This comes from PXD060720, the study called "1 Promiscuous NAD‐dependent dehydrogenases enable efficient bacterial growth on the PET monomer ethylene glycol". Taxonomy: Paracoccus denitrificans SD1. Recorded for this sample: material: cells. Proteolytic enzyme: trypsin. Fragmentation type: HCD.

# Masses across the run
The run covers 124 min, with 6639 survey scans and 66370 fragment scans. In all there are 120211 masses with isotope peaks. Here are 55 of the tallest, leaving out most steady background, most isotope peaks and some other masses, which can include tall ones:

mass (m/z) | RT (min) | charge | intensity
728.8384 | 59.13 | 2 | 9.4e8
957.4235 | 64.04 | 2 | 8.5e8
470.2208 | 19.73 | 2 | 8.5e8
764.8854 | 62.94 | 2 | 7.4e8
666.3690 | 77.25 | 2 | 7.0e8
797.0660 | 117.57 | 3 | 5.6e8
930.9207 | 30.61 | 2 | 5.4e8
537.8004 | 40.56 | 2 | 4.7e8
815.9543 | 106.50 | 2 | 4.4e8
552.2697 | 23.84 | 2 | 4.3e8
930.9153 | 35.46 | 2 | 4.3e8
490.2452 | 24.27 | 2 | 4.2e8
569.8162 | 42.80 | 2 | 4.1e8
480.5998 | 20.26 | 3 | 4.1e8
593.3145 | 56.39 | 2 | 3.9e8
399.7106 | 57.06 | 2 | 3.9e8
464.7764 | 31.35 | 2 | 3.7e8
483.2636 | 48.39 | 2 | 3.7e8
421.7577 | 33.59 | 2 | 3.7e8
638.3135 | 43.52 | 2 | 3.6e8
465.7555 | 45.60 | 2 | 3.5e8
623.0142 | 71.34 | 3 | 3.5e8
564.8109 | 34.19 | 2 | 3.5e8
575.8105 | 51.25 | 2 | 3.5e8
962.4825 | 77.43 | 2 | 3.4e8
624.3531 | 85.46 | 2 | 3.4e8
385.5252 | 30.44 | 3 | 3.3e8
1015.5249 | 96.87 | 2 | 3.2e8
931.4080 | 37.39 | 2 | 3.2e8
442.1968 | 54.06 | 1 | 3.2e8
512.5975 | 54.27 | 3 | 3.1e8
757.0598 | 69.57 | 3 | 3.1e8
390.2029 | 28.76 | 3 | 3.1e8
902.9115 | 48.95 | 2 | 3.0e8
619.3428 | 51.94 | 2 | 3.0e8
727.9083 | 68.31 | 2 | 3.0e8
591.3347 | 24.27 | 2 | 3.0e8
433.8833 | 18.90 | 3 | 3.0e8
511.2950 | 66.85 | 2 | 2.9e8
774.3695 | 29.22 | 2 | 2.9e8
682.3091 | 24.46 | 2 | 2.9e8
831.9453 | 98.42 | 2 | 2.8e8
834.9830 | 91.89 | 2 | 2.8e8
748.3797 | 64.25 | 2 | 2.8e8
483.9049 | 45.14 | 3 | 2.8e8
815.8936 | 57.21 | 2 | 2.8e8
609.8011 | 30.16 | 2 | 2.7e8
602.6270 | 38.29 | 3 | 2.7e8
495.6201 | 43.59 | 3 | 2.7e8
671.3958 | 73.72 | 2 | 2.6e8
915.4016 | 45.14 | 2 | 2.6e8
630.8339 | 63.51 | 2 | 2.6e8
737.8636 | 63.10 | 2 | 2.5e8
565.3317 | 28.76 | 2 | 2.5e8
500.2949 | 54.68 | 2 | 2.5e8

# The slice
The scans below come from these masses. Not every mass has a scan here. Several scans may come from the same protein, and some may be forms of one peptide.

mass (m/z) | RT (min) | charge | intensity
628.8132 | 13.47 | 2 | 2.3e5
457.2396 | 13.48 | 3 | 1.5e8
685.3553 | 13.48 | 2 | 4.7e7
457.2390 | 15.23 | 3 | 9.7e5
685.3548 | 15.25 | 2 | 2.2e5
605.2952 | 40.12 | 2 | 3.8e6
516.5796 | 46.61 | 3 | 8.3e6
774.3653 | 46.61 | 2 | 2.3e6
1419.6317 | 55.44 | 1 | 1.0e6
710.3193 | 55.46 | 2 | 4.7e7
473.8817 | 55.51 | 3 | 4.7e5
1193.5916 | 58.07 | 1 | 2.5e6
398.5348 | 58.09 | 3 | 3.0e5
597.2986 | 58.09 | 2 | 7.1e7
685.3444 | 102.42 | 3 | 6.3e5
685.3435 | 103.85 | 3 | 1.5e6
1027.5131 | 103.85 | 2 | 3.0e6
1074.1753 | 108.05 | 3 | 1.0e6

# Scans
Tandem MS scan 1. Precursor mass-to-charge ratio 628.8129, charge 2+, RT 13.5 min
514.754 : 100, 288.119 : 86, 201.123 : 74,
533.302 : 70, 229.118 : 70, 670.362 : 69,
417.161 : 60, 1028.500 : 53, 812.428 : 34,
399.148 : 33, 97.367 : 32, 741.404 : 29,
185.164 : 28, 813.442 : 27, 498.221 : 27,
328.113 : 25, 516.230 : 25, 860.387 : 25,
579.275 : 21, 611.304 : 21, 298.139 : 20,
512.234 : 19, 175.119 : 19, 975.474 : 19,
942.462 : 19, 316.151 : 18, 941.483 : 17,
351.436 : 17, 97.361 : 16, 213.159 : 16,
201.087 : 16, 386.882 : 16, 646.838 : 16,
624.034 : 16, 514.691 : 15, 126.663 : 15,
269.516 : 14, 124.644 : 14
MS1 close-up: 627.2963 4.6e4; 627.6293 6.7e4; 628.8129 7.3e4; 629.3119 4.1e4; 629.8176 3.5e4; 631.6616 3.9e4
Peak labels:
- 175.119: y1
- 533.302: y5
- 670.362: y6
- 741.404: y7
- 812.428: y8
- 941.483: y9
- 1028.500: y10
- 514.754: y10 2+
- 579.275: y11 2+
- 229.118: b2
- 316.151: b3
- 516.230: b5
- 298.139: b3-H2O
- 498.221: b5-H2O
- 201.123: a2
- 201.087: internal EA
- 288.119: internal SEA
- 417.161: internal ESEA
Proposed peptides:
1. VESEAAHGTVTR - very high, 99%

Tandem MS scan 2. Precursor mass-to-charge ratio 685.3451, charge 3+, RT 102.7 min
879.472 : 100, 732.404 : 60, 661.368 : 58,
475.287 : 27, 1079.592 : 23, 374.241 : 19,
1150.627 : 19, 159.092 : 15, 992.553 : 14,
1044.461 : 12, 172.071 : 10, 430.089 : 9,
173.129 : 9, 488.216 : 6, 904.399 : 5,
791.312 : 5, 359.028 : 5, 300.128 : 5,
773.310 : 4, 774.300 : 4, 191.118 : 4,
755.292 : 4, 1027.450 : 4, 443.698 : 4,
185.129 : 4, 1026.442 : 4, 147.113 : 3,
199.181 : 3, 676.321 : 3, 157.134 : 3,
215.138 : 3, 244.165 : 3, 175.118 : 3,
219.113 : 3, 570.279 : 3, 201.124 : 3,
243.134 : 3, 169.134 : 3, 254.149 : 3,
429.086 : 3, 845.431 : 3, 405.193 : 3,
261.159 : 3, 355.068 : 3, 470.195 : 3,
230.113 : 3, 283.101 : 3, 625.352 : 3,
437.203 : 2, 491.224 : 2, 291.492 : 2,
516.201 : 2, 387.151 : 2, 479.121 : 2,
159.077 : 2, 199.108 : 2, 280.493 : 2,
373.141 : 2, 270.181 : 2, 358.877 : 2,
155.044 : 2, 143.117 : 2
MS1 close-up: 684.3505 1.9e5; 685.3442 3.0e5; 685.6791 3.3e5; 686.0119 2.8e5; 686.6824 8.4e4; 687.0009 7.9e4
Peak labels:
- 147.113: y1
- 374.241: y4
- 475.287: y5
- 661.368: y6
- 732.404: y7
- 879.472: y8
- 992.553: y9
- 1079.592: y10
- 1150.627: y11
- 172.071: b2
- 300.128: b3
- 488.216: b5
- 791.312: b8
- 904.399: b9
- 155.044: b2-NH3
- 283.101: b3-NH3
- 470.195: b5-H2O
- 773.310: b8-H2O
- 774.300: b8-NH3
- 1044.461: b11-H2O
- 157.134: internal IA-CO
- 159.077: internal AS
- 173.129: internal SI-CO
- 185.129: internal IA
- 191.118: internal FA-CO
- 201.124: internal SI
- 219.113: internal FA
- 230.113: internal QT
- 261.159: internal IF
- 405.193: internal FAW
- 159.092: immonium W
Proposed peptides:
1. GNQTSTN(+0.98)SIASIFAWTGGLK - high, 90%

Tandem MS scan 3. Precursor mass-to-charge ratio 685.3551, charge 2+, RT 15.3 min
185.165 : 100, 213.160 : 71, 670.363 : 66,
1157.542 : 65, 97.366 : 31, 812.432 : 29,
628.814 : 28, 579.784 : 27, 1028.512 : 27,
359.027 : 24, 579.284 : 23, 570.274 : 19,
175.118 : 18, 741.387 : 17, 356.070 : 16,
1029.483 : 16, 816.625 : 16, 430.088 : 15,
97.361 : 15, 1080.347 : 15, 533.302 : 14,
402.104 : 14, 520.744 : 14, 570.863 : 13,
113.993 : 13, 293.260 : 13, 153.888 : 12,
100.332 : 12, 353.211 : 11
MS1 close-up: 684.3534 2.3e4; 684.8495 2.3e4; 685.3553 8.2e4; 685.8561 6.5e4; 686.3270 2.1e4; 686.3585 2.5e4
Compared with scan 1, this peptide measures about 113.08 Da heavier. Recurring here: scan 1's y1, y5, y6, y7, y8, y10 and y11 2+.
Peak labels:
- 175.118: y1
- 533.302: y5
- 670.363: y6
- 741.387: y7
- 812.432: y8
- 1028.512: y10
- 1157.542: y11
- 579.284: y11 2+
- 628.814: y12 2+
- 213.160: b2
- 570.274: y11-H2O 2+
- 185.165: a2
- 579.784: y11 2+ iso1
Proposed peptides:
1. IVESEAAHGTVTR - very high, 99%

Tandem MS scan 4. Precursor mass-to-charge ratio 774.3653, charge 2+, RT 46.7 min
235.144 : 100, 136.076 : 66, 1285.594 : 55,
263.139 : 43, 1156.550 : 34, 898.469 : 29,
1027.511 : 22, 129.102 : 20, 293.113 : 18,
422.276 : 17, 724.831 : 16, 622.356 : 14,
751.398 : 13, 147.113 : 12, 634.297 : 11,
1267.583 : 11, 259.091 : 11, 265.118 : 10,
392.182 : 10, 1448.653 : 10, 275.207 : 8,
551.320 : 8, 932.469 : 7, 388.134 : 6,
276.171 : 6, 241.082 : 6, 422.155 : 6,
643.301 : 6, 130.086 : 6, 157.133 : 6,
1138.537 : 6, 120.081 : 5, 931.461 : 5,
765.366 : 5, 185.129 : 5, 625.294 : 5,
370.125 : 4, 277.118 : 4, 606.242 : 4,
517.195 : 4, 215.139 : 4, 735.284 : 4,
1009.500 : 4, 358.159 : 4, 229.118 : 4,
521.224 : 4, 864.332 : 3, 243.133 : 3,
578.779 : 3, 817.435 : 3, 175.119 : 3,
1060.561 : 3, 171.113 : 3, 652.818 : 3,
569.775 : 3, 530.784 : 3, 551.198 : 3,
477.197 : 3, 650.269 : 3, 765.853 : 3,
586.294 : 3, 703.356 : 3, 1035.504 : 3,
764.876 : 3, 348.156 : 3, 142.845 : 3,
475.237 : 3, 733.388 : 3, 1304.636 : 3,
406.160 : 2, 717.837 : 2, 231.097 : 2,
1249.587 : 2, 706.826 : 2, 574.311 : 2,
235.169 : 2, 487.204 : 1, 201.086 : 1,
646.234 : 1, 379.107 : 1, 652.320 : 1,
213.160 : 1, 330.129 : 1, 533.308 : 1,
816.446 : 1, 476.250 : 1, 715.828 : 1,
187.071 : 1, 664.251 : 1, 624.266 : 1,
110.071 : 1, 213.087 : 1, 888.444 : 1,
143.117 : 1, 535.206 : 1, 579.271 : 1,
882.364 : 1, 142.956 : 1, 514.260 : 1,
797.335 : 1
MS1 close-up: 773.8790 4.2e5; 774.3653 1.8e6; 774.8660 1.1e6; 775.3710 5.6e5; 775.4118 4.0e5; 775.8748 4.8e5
Peak labels:
- 147.113: y1
- 275.207: y2
- 422.276: y3
- 551.320: y4
- 622.356: y5
- 751.398: y6
- 898.469: y7
- 1027.511: y8
- 514.260: y8 2+
- 1156.550: y9
- 578.779: y9 2+
- 1285.594: y10
- 643.301: y10 2+
- 1448.653: y11
- 724.831: y11 2+
- 263.139: b2
- 392.182: b3
- 521.224: b4
- 650.269: b5
- 797.335: b6
- 129.102: y1-H2O
- 130.086: y1-NH3
- 533.308: y4-H2O
- 733.388: y6-H2O
- 1009.500: y8-H2O
- 1138.537: y9-H2O
- 569.775: y9-H2O 2+
- 1267.583: y10-H2O
- 634.297: y10-H2O 2+
- 715.828: y11-H2O 2+
- 235.144: a2
- 765.366: p-H2O 2+
- 765.853: p-NH3 2+
- 201.086: internal EA
- 231.097: internal EE-CO
- 241.082: internal EE-H2O
- 259.091: internal EE
- 265.118: internal YE-CO
- 276.171: internal FK
- 277.118: internal EF
- 293.113: internal YE
- 330.129: internal EAE
- 348.156: internal FEA
- 370.125: internal EEE-H2O
- 388.134: internal EEE
- 406.160: internal EEF
- 422.155: internal YEE
- 476.250: internal AEFK
- 477.197: internal EFEA
- 535.206: internal EEEF
- 551.198: internal YEEE
- 120.081: immonium F
- 136.076: immonium Y
Proposed peptides:
1. VYEEEFEAEFKK - very high, 99%
Further peaks fit a co-eluting peptide: LEDEKDLEVWNR, 2+, precursor 773.38. Ions: y1 175.119, b2 243.133, b3 358.159, b4 487.204, y4 574.311, y5 703.356, y7 931.461

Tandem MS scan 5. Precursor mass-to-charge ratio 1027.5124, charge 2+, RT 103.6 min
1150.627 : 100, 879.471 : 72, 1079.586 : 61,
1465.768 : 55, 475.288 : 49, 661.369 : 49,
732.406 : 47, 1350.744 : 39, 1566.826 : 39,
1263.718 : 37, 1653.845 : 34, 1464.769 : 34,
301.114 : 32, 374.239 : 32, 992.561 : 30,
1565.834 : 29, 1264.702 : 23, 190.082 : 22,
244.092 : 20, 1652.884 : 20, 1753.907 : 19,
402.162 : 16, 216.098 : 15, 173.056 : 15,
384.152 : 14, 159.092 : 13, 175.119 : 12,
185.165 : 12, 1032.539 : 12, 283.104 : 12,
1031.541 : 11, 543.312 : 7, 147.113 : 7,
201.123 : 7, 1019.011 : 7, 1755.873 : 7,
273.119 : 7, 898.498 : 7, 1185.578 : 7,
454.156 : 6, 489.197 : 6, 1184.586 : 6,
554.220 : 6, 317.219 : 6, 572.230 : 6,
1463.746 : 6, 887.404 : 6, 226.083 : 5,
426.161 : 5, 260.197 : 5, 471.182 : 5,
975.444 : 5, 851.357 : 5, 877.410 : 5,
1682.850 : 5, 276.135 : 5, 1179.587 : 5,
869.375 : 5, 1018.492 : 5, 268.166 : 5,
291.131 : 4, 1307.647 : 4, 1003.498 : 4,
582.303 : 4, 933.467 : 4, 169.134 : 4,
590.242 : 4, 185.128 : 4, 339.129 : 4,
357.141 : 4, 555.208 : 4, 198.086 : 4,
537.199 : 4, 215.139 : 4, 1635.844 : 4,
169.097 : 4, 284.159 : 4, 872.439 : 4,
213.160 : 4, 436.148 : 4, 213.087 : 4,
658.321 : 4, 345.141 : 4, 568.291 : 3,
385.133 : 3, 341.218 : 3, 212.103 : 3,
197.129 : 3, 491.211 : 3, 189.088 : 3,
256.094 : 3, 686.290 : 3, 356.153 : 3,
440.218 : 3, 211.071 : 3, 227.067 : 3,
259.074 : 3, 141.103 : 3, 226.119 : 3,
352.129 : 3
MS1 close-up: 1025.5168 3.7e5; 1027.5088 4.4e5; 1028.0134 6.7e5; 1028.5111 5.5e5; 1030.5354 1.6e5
The same neutral mass as scan 2, in a different charge state. A modification may sit on another residue here, which would move the fragments between the two sites. The peaks in common include scan 2's y4, y5, y6, y7, y8, y9, y10 and y11.
Peak labels:
- 147.113: y1
- 260.197: y2
- 317.219: y3
- 374.239: y4
- 475.288: y5
- 661.369: y6
- 732.406: y7
- 879.471: y8
- 992.561: y9
- 1079.586: y10
- 1150.627: y11
- 1263.718: y12
- 1350.744: y13
- 1464.769: y14
- 1565.834: y15
- 1652.884: y16
- 1753.907: y17
- 173.056: b2
- 301.114: b3
- 402.162: b4
- 489.197: b5
- 590.242: b6
- 975.444: b10
- 1635.844: y16-NH3
- 283.104: b3-H2O
- 384.152: b4-H2O
- 385.133: b4-NH3
- 471.182: b5-H2O
- 572.230: b6-H2O
- 273.119: a3
- 1019.011: p-NH3 2+
- 185.128: internal IA
- 189.088: internal TS
- 198.086: internal TN-H2O
- 201.123: internal SI
- 216.098: internal TN
- 244.092: internal N(+0.98)Q
- 345.141: internal N(+0.98)QT
- 159.092: immonium W
- 1465.768: y14 iso1
- 1566.826: y15 iso1
Proposed peptides:
1. GN(+0.98)QTSTNSIASIFAWTGGLK - very high, 98%

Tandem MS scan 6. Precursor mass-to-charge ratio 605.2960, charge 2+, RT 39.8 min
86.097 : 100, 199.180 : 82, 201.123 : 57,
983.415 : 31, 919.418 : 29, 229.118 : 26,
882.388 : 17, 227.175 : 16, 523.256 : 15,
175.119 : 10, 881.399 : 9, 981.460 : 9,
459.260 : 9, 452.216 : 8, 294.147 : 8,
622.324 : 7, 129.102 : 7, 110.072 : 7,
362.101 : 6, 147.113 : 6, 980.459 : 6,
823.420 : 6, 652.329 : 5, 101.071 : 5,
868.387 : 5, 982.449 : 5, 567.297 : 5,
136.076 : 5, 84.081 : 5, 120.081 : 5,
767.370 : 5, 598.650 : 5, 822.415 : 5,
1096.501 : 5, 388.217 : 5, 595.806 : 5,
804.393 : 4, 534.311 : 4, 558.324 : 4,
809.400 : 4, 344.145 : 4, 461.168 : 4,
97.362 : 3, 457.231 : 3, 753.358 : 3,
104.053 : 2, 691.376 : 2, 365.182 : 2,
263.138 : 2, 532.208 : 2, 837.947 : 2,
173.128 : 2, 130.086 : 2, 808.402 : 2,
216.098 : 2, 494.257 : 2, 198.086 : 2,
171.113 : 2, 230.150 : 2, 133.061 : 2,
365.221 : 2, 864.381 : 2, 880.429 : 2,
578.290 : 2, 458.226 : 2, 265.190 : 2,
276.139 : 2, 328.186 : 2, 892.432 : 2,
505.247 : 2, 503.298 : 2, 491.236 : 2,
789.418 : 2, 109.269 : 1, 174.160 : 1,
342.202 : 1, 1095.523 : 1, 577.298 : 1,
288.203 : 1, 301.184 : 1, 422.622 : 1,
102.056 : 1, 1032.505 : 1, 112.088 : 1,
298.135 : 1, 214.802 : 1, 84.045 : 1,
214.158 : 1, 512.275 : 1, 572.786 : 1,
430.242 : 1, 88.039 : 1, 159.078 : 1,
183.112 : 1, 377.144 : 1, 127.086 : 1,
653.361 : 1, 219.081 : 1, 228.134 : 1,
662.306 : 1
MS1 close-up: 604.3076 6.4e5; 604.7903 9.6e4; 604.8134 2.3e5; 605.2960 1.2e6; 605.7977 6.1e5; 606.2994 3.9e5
Peak labels:
- 147.113: y1
- 294.147: y2
- 365.182: y3
- 452.216: y4
- 523.256: y5
- 622.324: y6
- 753.358: y7
- 868.387: y8
- 983.415: y9
- 1096.501: y10
- 227.175: b2
- 342.202: b3
- 457.231: b4
- 129.102: y1-H2O
- 130.086: y1-NH3
- 230.150: y2-CH4SO
- 276.139: y2-H2O
- 301.184: y3-CH4SO
- 388.217: y4-CH4SO
- 505.247: y5-H2O
- 558.324: y6-CH4SO
- 804.393: y8-CH4SO
- 919.418: y9-CH4SO
- 1032.505: y10-CH4SO
- 199.180: a2
- 159.078: internal AS
- 171.113: internal VA
- 201.123: internal ID-CO
- 219.081: internal AM(+15.99)
- 229.118: internal ID
- 344.145: internal IDD
- 362.101: internal DDM
- 461.168: internal DDMV
- 84.081: immonium K-NH3
- 86.097: immonium L/I
- 88.039: immonium D
- 104.053: immonium M
Proposed peptides:
1. LIDDMVASAM(+15.99)K - very high, 99%

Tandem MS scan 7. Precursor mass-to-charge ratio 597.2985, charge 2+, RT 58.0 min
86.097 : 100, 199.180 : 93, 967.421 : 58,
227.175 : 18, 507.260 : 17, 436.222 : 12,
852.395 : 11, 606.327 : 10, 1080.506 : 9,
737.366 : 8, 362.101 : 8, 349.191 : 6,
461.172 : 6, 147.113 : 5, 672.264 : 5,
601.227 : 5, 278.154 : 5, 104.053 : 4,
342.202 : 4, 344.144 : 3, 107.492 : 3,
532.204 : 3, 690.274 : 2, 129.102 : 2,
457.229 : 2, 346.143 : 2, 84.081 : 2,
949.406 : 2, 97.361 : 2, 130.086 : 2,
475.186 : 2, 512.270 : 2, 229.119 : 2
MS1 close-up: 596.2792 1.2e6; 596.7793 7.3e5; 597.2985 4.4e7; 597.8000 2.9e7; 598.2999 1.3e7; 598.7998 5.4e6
Relative to scan 6, the neutral mass is about 16.00 Da lighter. The peaks in common include that scan's b2, b3, b4 and y1. Shifted by that mass: that scan's y2 to 278.154, y3 to 349.191, y4 to 436.222, y5 to 507.260, y6 to 606.327.
Peak labels:
- 147.113: y1
- 278.154: y2
- 349.191: y3
- 436.222: y4
- 507.260: y5
- 606.327: y6
- 737.366: y7
- 852.395: y8
- 967.421: y9
- 1080.506: y10
- 227.175: b2
- 342.202: b3
- 457.229: b4
- 129.102: y1-H2O
- 130.086: y1-NH3
- 949.406: y9-H2O
- 199.180: a2
- 229.119: internal ID
- 344.144: internal IDD
- 346.143: internal DMV
- 362.101: internal DDM
- 461.172: internal DDMV
- 475.186: internal IDDM
- 84.081: immonium K-NH3
- 86.097: immonium L/I
- 104.053: immonium M
Proposed peptides:
1. LIDDMVASAMK - very high, 99%

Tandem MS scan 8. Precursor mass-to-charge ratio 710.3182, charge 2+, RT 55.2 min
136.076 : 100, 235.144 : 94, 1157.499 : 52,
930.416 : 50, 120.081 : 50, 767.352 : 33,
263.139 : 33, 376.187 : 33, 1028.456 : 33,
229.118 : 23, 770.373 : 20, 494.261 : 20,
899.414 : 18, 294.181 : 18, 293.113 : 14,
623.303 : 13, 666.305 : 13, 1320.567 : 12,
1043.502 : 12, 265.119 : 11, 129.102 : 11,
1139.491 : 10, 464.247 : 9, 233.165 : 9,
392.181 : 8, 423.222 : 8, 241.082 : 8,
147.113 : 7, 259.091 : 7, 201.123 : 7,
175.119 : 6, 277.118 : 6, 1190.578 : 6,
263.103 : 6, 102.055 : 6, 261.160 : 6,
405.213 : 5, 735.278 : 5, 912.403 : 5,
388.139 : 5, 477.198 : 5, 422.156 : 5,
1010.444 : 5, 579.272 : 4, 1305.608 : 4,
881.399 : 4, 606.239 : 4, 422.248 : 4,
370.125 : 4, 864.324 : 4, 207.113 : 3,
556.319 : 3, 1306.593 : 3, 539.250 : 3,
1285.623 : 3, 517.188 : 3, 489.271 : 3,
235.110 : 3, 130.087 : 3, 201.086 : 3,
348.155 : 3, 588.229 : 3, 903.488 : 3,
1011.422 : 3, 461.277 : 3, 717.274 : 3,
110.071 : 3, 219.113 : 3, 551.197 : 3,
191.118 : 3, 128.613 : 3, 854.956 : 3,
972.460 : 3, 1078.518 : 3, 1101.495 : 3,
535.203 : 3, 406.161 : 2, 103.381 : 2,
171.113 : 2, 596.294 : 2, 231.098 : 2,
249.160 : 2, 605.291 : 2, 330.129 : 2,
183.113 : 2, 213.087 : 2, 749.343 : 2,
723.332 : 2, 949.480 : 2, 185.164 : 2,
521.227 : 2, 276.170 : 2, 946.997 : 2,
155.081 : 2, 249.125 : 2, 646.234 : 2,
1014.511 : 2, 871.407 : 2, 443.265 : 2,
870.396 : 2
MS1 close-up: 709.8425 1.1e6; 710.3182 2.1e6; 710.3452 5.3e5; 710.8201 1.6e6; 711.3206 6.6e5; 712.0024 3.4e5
Relative to scan 4, this peptide measures about 128.09 Da lighter. The peaks in common include scan 4's b2, b3, b4 and y1. Shifted by that mass: that scan's y3 to 294.181 (y2 here), y4 to 423.222 (y3 here), y5 to 494.261 (y4 here), y6 to 623.303 (y5 here), y7 to 770.373 (y6 here).
Peak labels:
- 147.113: y1
- 294.181: y2
- 423.222: y3
- 494.261: y4
- 623.303: y5
- 770.373: y6
- 899.414: y7
- 1028.456: y8
- 1157.499: y9
- 1320.567: y10
- 263.139: b2
- 392.181: b3
- 521.227: b4
- 129.102: y1-H2O
- 130.087: y1-NH3
- 276.170: y2-H2O
- 405.213: y3-H2O
- 605.291: y5-H2O
- 881.399: y7-H2O
- 1010.444: y8-H2O
- 1011.422: y8-NH3
- 1139.491: y9-H2O
- 235.144: a2
- 201.086: internal EA
- 231.098: internal EE-CO
- 241.082: internal EE-H2O
- 249.125: internal EF-CO
- 259.091: internal EE
- 265.119: internal YE-CO
- 277.118: internal EF
- 293.113: internal YE
- 330.129: internal EAE
- 348.155: internal FEA
- 406.161: internal EEF
- 422.156: internal YEE
- 477.198: internal EFEA
- 535.203: internal EEEF
- 551.197: internal YEEE
- 102.055: immonium E
- 120.081: immonium F
- 136.076: immonium Y
Proposed peptides:
1. VYEEEFEAEFK - very high, 99%

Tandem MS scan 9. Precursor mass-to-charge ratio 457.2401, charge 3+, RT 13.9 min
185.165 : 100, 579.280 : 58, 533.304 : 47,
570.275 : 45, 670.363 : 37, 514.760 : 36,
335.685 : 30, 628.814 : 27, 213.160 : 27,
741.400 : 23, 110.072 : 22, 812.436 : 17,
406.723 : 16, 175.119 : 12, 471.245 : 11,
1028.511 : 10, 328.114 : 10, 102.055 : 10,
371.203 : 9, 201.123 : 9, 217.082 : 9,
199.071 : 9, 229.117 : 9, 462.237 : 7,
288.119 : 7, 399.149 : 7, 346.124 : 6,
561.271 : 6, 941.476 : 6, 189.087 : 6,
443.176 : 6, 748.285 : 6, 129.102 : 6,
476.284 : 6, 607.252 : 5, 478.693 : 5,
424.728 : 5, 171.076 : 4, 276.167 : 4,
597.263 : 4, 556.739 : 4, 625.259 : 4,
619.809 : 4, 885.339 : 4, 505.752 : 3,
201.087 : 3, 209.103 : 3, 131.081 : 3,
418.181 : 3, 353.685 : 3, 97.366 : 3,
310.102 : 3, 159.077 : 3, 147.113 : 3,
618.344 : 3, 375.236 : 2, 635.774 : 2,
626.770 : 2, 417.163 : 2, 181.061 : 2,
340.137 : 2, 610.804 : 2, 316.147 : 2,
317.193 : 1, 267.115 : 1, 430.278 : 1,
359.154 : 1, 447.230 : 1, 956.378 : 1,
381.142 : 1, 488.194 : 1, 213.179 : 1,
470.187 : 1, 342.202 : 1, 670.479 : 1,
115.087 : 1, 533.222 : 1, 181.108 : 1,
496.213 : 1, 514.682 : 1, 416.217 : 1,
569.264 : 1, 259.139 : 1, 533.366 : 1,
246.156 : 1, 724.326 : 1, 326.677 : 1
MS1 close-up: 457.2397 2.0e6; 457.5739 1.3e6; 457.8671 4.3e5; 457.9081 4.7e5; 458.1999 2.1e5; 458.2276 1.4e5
Same neutral mass as scan 3, in a different charge state. Recurring here: scan 3's y1, y5, y6, y7, y8, y10, y11 2+ and y12 2+.
Peak labels:
- 175.119: y1
- 276.167: y2
- 375.236: y3
- 476.284: y4
- 533.304: y5
- 670.363: y6
- 335.685: y6 2+
- 741.400: y7
- 371.203: y7 2+
- 812.436: y8
- 406.723: y8 2+
- 941.476: y9
- 471.245: y9 2+
- 1028.511: y10
- 514.760: y10 2+
- 579.280: y11 2+
- 628.814: y12 2+
- 213.160: b2
- 342.202: b3
- 259.139: y2-NH3
- 326.677: y6-H2O 2+
- 462.237: y9-H2O 2+
- 505.752: y10-H2O 2+
- 570.275: y11-H2O 2+
- 619.809: y12-H2O 2+
- 185.165: a2
- 131.081: internal GT-CO
- 159.077: internal GT
- 181.108: internal AH-CO
- 189.087: internal ES-CO
- 199.071: internal ES-H2O
- 201.087: internal EA
- 201.123: internal TV
- 209.103: internal AH
- 217.082: internal ES
- 229.117: internal VE
- 288.119: internal SEA
- 316.147: internal VES
- 328.114: internal ESE-H2O
- 346.124: internal ESE
- 359.154: internal SEAA
- 417.163: internal ESEA
- 102.055: immonium E
- 110.072: immonium H
Proposed peptides:
1. IVESEAAHGTVTR - very high, 99%

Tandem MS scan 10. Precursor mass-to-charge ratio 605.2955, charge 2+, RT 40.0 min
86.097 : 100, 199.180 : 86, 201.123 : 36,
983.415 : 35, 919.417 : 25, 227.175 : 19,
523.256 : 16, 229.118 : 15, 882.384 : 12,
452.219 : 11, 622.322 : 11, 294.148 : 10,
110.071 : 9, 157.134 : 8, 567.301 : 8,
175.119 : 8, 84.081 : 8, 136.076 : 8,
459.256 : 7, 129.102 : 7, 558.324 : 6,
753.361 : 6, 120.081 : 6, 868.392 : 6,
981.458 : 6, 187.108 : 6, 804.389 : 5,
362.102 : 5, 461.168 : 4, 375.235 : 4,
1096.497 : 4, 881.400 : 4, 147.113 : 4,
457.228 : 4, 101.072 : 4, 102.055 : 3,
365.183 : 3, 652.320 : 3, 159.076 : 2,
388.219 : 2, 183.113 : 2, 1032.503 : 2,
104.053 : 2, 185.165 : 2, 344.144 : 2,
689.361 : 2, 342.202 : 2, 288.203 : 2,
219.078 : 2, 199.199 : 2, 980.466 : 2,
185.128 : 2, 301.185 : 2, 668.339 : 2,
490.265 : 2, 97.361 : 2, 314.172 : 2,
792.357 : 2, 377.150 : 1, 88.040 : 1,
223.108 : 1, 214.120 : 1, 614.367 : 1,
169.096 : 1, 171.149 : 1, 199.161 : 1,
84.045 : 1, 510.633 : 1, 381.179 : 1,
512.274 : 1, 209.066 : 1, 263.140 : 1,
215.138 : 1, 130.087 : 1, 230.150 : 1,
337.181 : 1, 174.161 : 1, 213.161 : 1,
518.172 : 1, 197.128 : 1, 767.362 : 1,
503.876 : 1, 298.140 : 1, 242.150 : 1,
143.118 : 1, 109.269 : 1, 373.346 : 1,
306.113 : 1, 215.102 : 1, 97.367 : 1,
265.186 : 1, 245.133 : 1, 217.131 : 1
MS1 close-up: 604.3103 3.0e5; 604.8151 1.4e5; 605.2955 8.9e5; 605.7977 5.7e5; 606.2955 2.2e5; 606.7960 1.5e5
The same precursor as scan 6 and at about the same time. Recurring here: that scan's y3, y4, y5, y6, y7, y8, y9 and y10.
Peak labels:
- 147.113: y1
- 294.148: y2
- 365.183: y3
- 452.219: y4
- 523.256: y5
- 622.322: y6
- 753.361: y7
- 868.392: y8
- 983.415: y9
- 1096.497: y10
- 227.175: b2
- 342.202: b3
- 457.228: b4
- 129.102: y1-H2O
- 130.087: y1-NH3
- 230.150: y2-CH4SO
- 301.185: y3-CH4SO
- 388.219: y4-CH4SO
- 459.256: y5-CH4SO
- 558.324: y6-CH4SO
- 689.361: y7-CH4SO
- 804.389: y8-CH4SO
- 919.417: y9-CH4SO
- 1032.503: y10-CH4SO
- 199.180: a2
- 159.076: internal AS
- 201.123: internal ID-CO
- 219.078: internal AM(+15.99)
- 229.118: internal ID
- 306.113: internal SAM(+15.99)
- 344.144: internal IDD
- 362.102: internal DDM
- 377.150: internal ASAM(+15.99)
- 461.168: internal DDMV
- 84.081: immonium K-NH3
- 86.097: immonium L/I
- 88.040: immonium D
- 104.053: immonium M
Proposed peptides:
1. LIDDMVASAM(+15.99)K - very high, 99%

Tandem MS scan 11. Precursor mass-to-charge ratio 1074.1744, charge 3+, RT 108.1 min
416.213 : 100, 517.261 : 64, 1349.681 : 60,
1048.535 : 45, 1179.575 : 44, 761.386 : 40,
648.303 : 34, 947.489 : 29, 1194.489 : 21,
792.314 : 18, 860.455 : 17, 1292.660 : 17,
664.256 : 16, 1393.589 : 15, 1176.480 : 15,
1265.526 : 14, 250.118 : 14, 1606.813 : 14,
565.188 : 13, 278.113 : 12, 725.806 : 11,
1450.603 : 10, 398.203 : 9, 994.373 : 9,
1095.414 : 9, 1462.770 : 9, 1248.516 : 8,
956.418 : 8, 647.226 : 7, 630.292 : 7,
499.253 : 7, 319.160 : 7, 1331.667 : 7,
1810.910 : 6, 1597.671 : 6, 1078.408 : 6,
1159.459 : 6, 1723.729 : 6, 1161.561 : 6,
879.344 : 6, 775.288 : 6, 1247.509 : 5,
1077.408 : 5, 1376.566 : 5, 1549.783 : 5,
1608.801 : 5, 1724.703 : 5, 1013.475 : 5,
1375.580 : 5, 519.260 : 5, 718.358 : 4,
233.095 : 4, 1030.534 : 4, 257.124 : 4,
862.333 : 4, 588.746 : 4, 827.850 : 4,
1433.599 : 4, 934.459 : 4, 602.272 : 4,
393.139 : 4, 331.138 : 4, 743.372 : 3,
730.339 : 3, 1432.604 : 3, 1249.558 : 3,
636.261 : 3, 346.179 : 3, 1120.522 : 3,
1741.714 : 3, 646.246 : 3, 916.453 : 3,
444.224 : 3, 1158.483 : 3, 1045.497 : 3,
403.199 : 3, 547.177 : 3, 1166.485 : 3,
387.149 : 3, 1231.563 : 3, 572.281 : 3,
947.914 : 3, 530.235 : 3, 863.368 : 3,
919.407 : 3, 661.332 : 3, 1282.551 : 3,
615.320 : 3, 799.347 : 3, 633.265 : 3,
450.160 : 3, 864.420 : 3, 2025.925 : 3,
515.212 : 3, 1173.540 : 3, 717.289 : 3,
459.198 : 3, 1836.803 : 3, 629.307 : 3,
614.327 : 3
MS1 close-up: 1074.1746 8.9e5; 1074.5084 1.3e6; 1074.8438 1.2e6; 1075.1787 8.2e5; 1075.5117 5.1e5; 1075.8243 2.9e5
Peak labels:
- 319.160: y3
- 416.213: y4
- 517.261: y5
- 648.303: y6
- 761.386: y7
- 860.455: y8
- 947.489: y9
- 1048.535: y10
- 278.113: b2
- 393.139: b3
- 450.160: b4
- 565.188: b5
- 664.256: b6
- 792.314: b7
- 879.344: b8
- 994.373: b9
- 1095.414: b10
- 1194.489: b11
- 1265.526: b12
- 1393.589: b13
- 1450.603: b14
- 1597.671: b15
- 1741.714: b17
- 398.203: y4-H2O
- 499.253: y5-H2O
- 630.292: y6-H2O
- 743.372: y7-H2O
- 547.177: b5-H2O
- 646.246: b6-H2O
- 647.226: b6-NH3
- 775.288: b7-NH3
- 1077.408: b10-H2O
- 1176.480: b11-H2O
- 1247.509: b12-H2O
- 1375.580: b13-H2O
- 1376.566: b13-NH3
- 1432.604: b14-H2O
- 1723.729: b17-H2O
- 1724.703: b17-NH3
- 1836.803: b18-H2O
- 250.118: a2
- 636.261: a6
- 233.095: internal MT
- 257.124: internal AQG
- 346.179: internal LMT
- 387.149: internal DGDV
- 1078.408: b10-H2O iso1
- 1248.516: b12-H2O iso1
- 1433.599: b14-H2O iso1
Proposed peptides:
1. NYDGDVQSDTVAQGFGSLGLM(+15.99)TSVLMTPDGK selected as M+1 - high, 90%

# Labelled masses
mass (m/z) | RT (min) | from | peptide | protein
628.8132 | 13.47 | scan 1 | VESEAAHGTVTR | Isocitrate dehydrogenase [NADP] (A1B6A1)
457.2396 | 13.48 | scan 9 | IVESEAAHGTVTR | Isocitrate dehydrogenase [NADP] (A1B6A1)
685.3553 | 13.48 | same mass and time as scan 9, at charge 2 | IVESEAAHGTVTR | Isocitrate dehydrogenase [NADP] (A1B6A1)
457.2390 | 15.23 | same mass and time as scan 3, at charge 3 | IVESEAAHGTVTR | Isocitrate dehydrogenase [NADP] (A1B6A1)
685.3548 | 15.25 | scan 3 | IVESEAAHGTVTR | Isocitrate dehydrogenase [NADP] (A1B6A1)
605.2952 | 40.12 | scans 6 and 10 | LIDDMVASAM(+15.99)K | Isocitrate dehydrogenase [NADP] (A1B6A1)
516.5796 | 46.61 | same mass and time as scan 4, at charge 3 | VYEEEFEAEFKK | Isocitrate dehydrogenase [NADP] (A1B6A1)
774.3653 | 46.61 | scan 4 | VYEEEFEAEFKK | Isocitrate dehydrogenase [NADP] (A1B6A1)
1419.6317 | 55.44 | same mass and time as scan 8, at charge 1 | VYEEEFEAEFK | Isocitrate dehydrogenase [NADP] (A1B6A1)
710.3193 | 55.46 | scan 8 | VYEEEFEAEFK | Isocitrate dehydrogenase [NADP] (A1B6A1)
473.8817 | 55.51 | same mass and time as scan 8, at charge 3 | VYEEEFEAEFK | Isocitrate dehydrogenase [NADP] (A1B6A1)
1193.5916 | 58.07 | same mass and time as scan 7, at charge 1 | LIDDMVASAMK | Isocitrate dehydrogenase [NADP] (A1B6A1)
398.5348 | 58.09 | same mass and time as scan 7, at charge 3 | LIDDMVASAMK | Isocitrate dehydrogenase [NADP] (A1B6A1)
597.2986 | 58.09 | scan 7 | LIDDMVASAMK | Isocitrate dehydrogenase [NADP] (A1B6A1)
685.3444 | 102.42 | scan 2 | GNQTSTN(+0.98)SIASIFAWTGGLK | Isocitrate dehydrogenase [NADP] (A1B6A1)
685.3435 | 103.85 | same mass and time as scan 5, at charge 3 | GN(+0.98)QTSTNSIASIFAWTGGLK | Isocitrate dehydrogenase [NADP] (A1B6A1)
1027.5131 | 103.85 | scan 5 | GN(+0.98)QTSTNSIASIFAWTGGLK | Isocitrate dehydrogenase [NADP] (A1B6A1)
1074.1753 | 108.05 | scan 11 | NYDGDVQSDTVAQGFGSLGLM(+15.99)TSVLMTPDGK selected as M+1 | Isocitrate dehydrogenase [NADP] (A1B6A1)

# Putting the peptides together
- Scans 1, 2, 3, 4, 5, 6, 7, 8, 9, 10 and 11: 7 peptides of Isocitrate dehydrogenase [NADP] (Pden_2961, A1B6A1). These scans cover residues 228-239, 248-258, 269-312 and 320-339 of its 404 residues.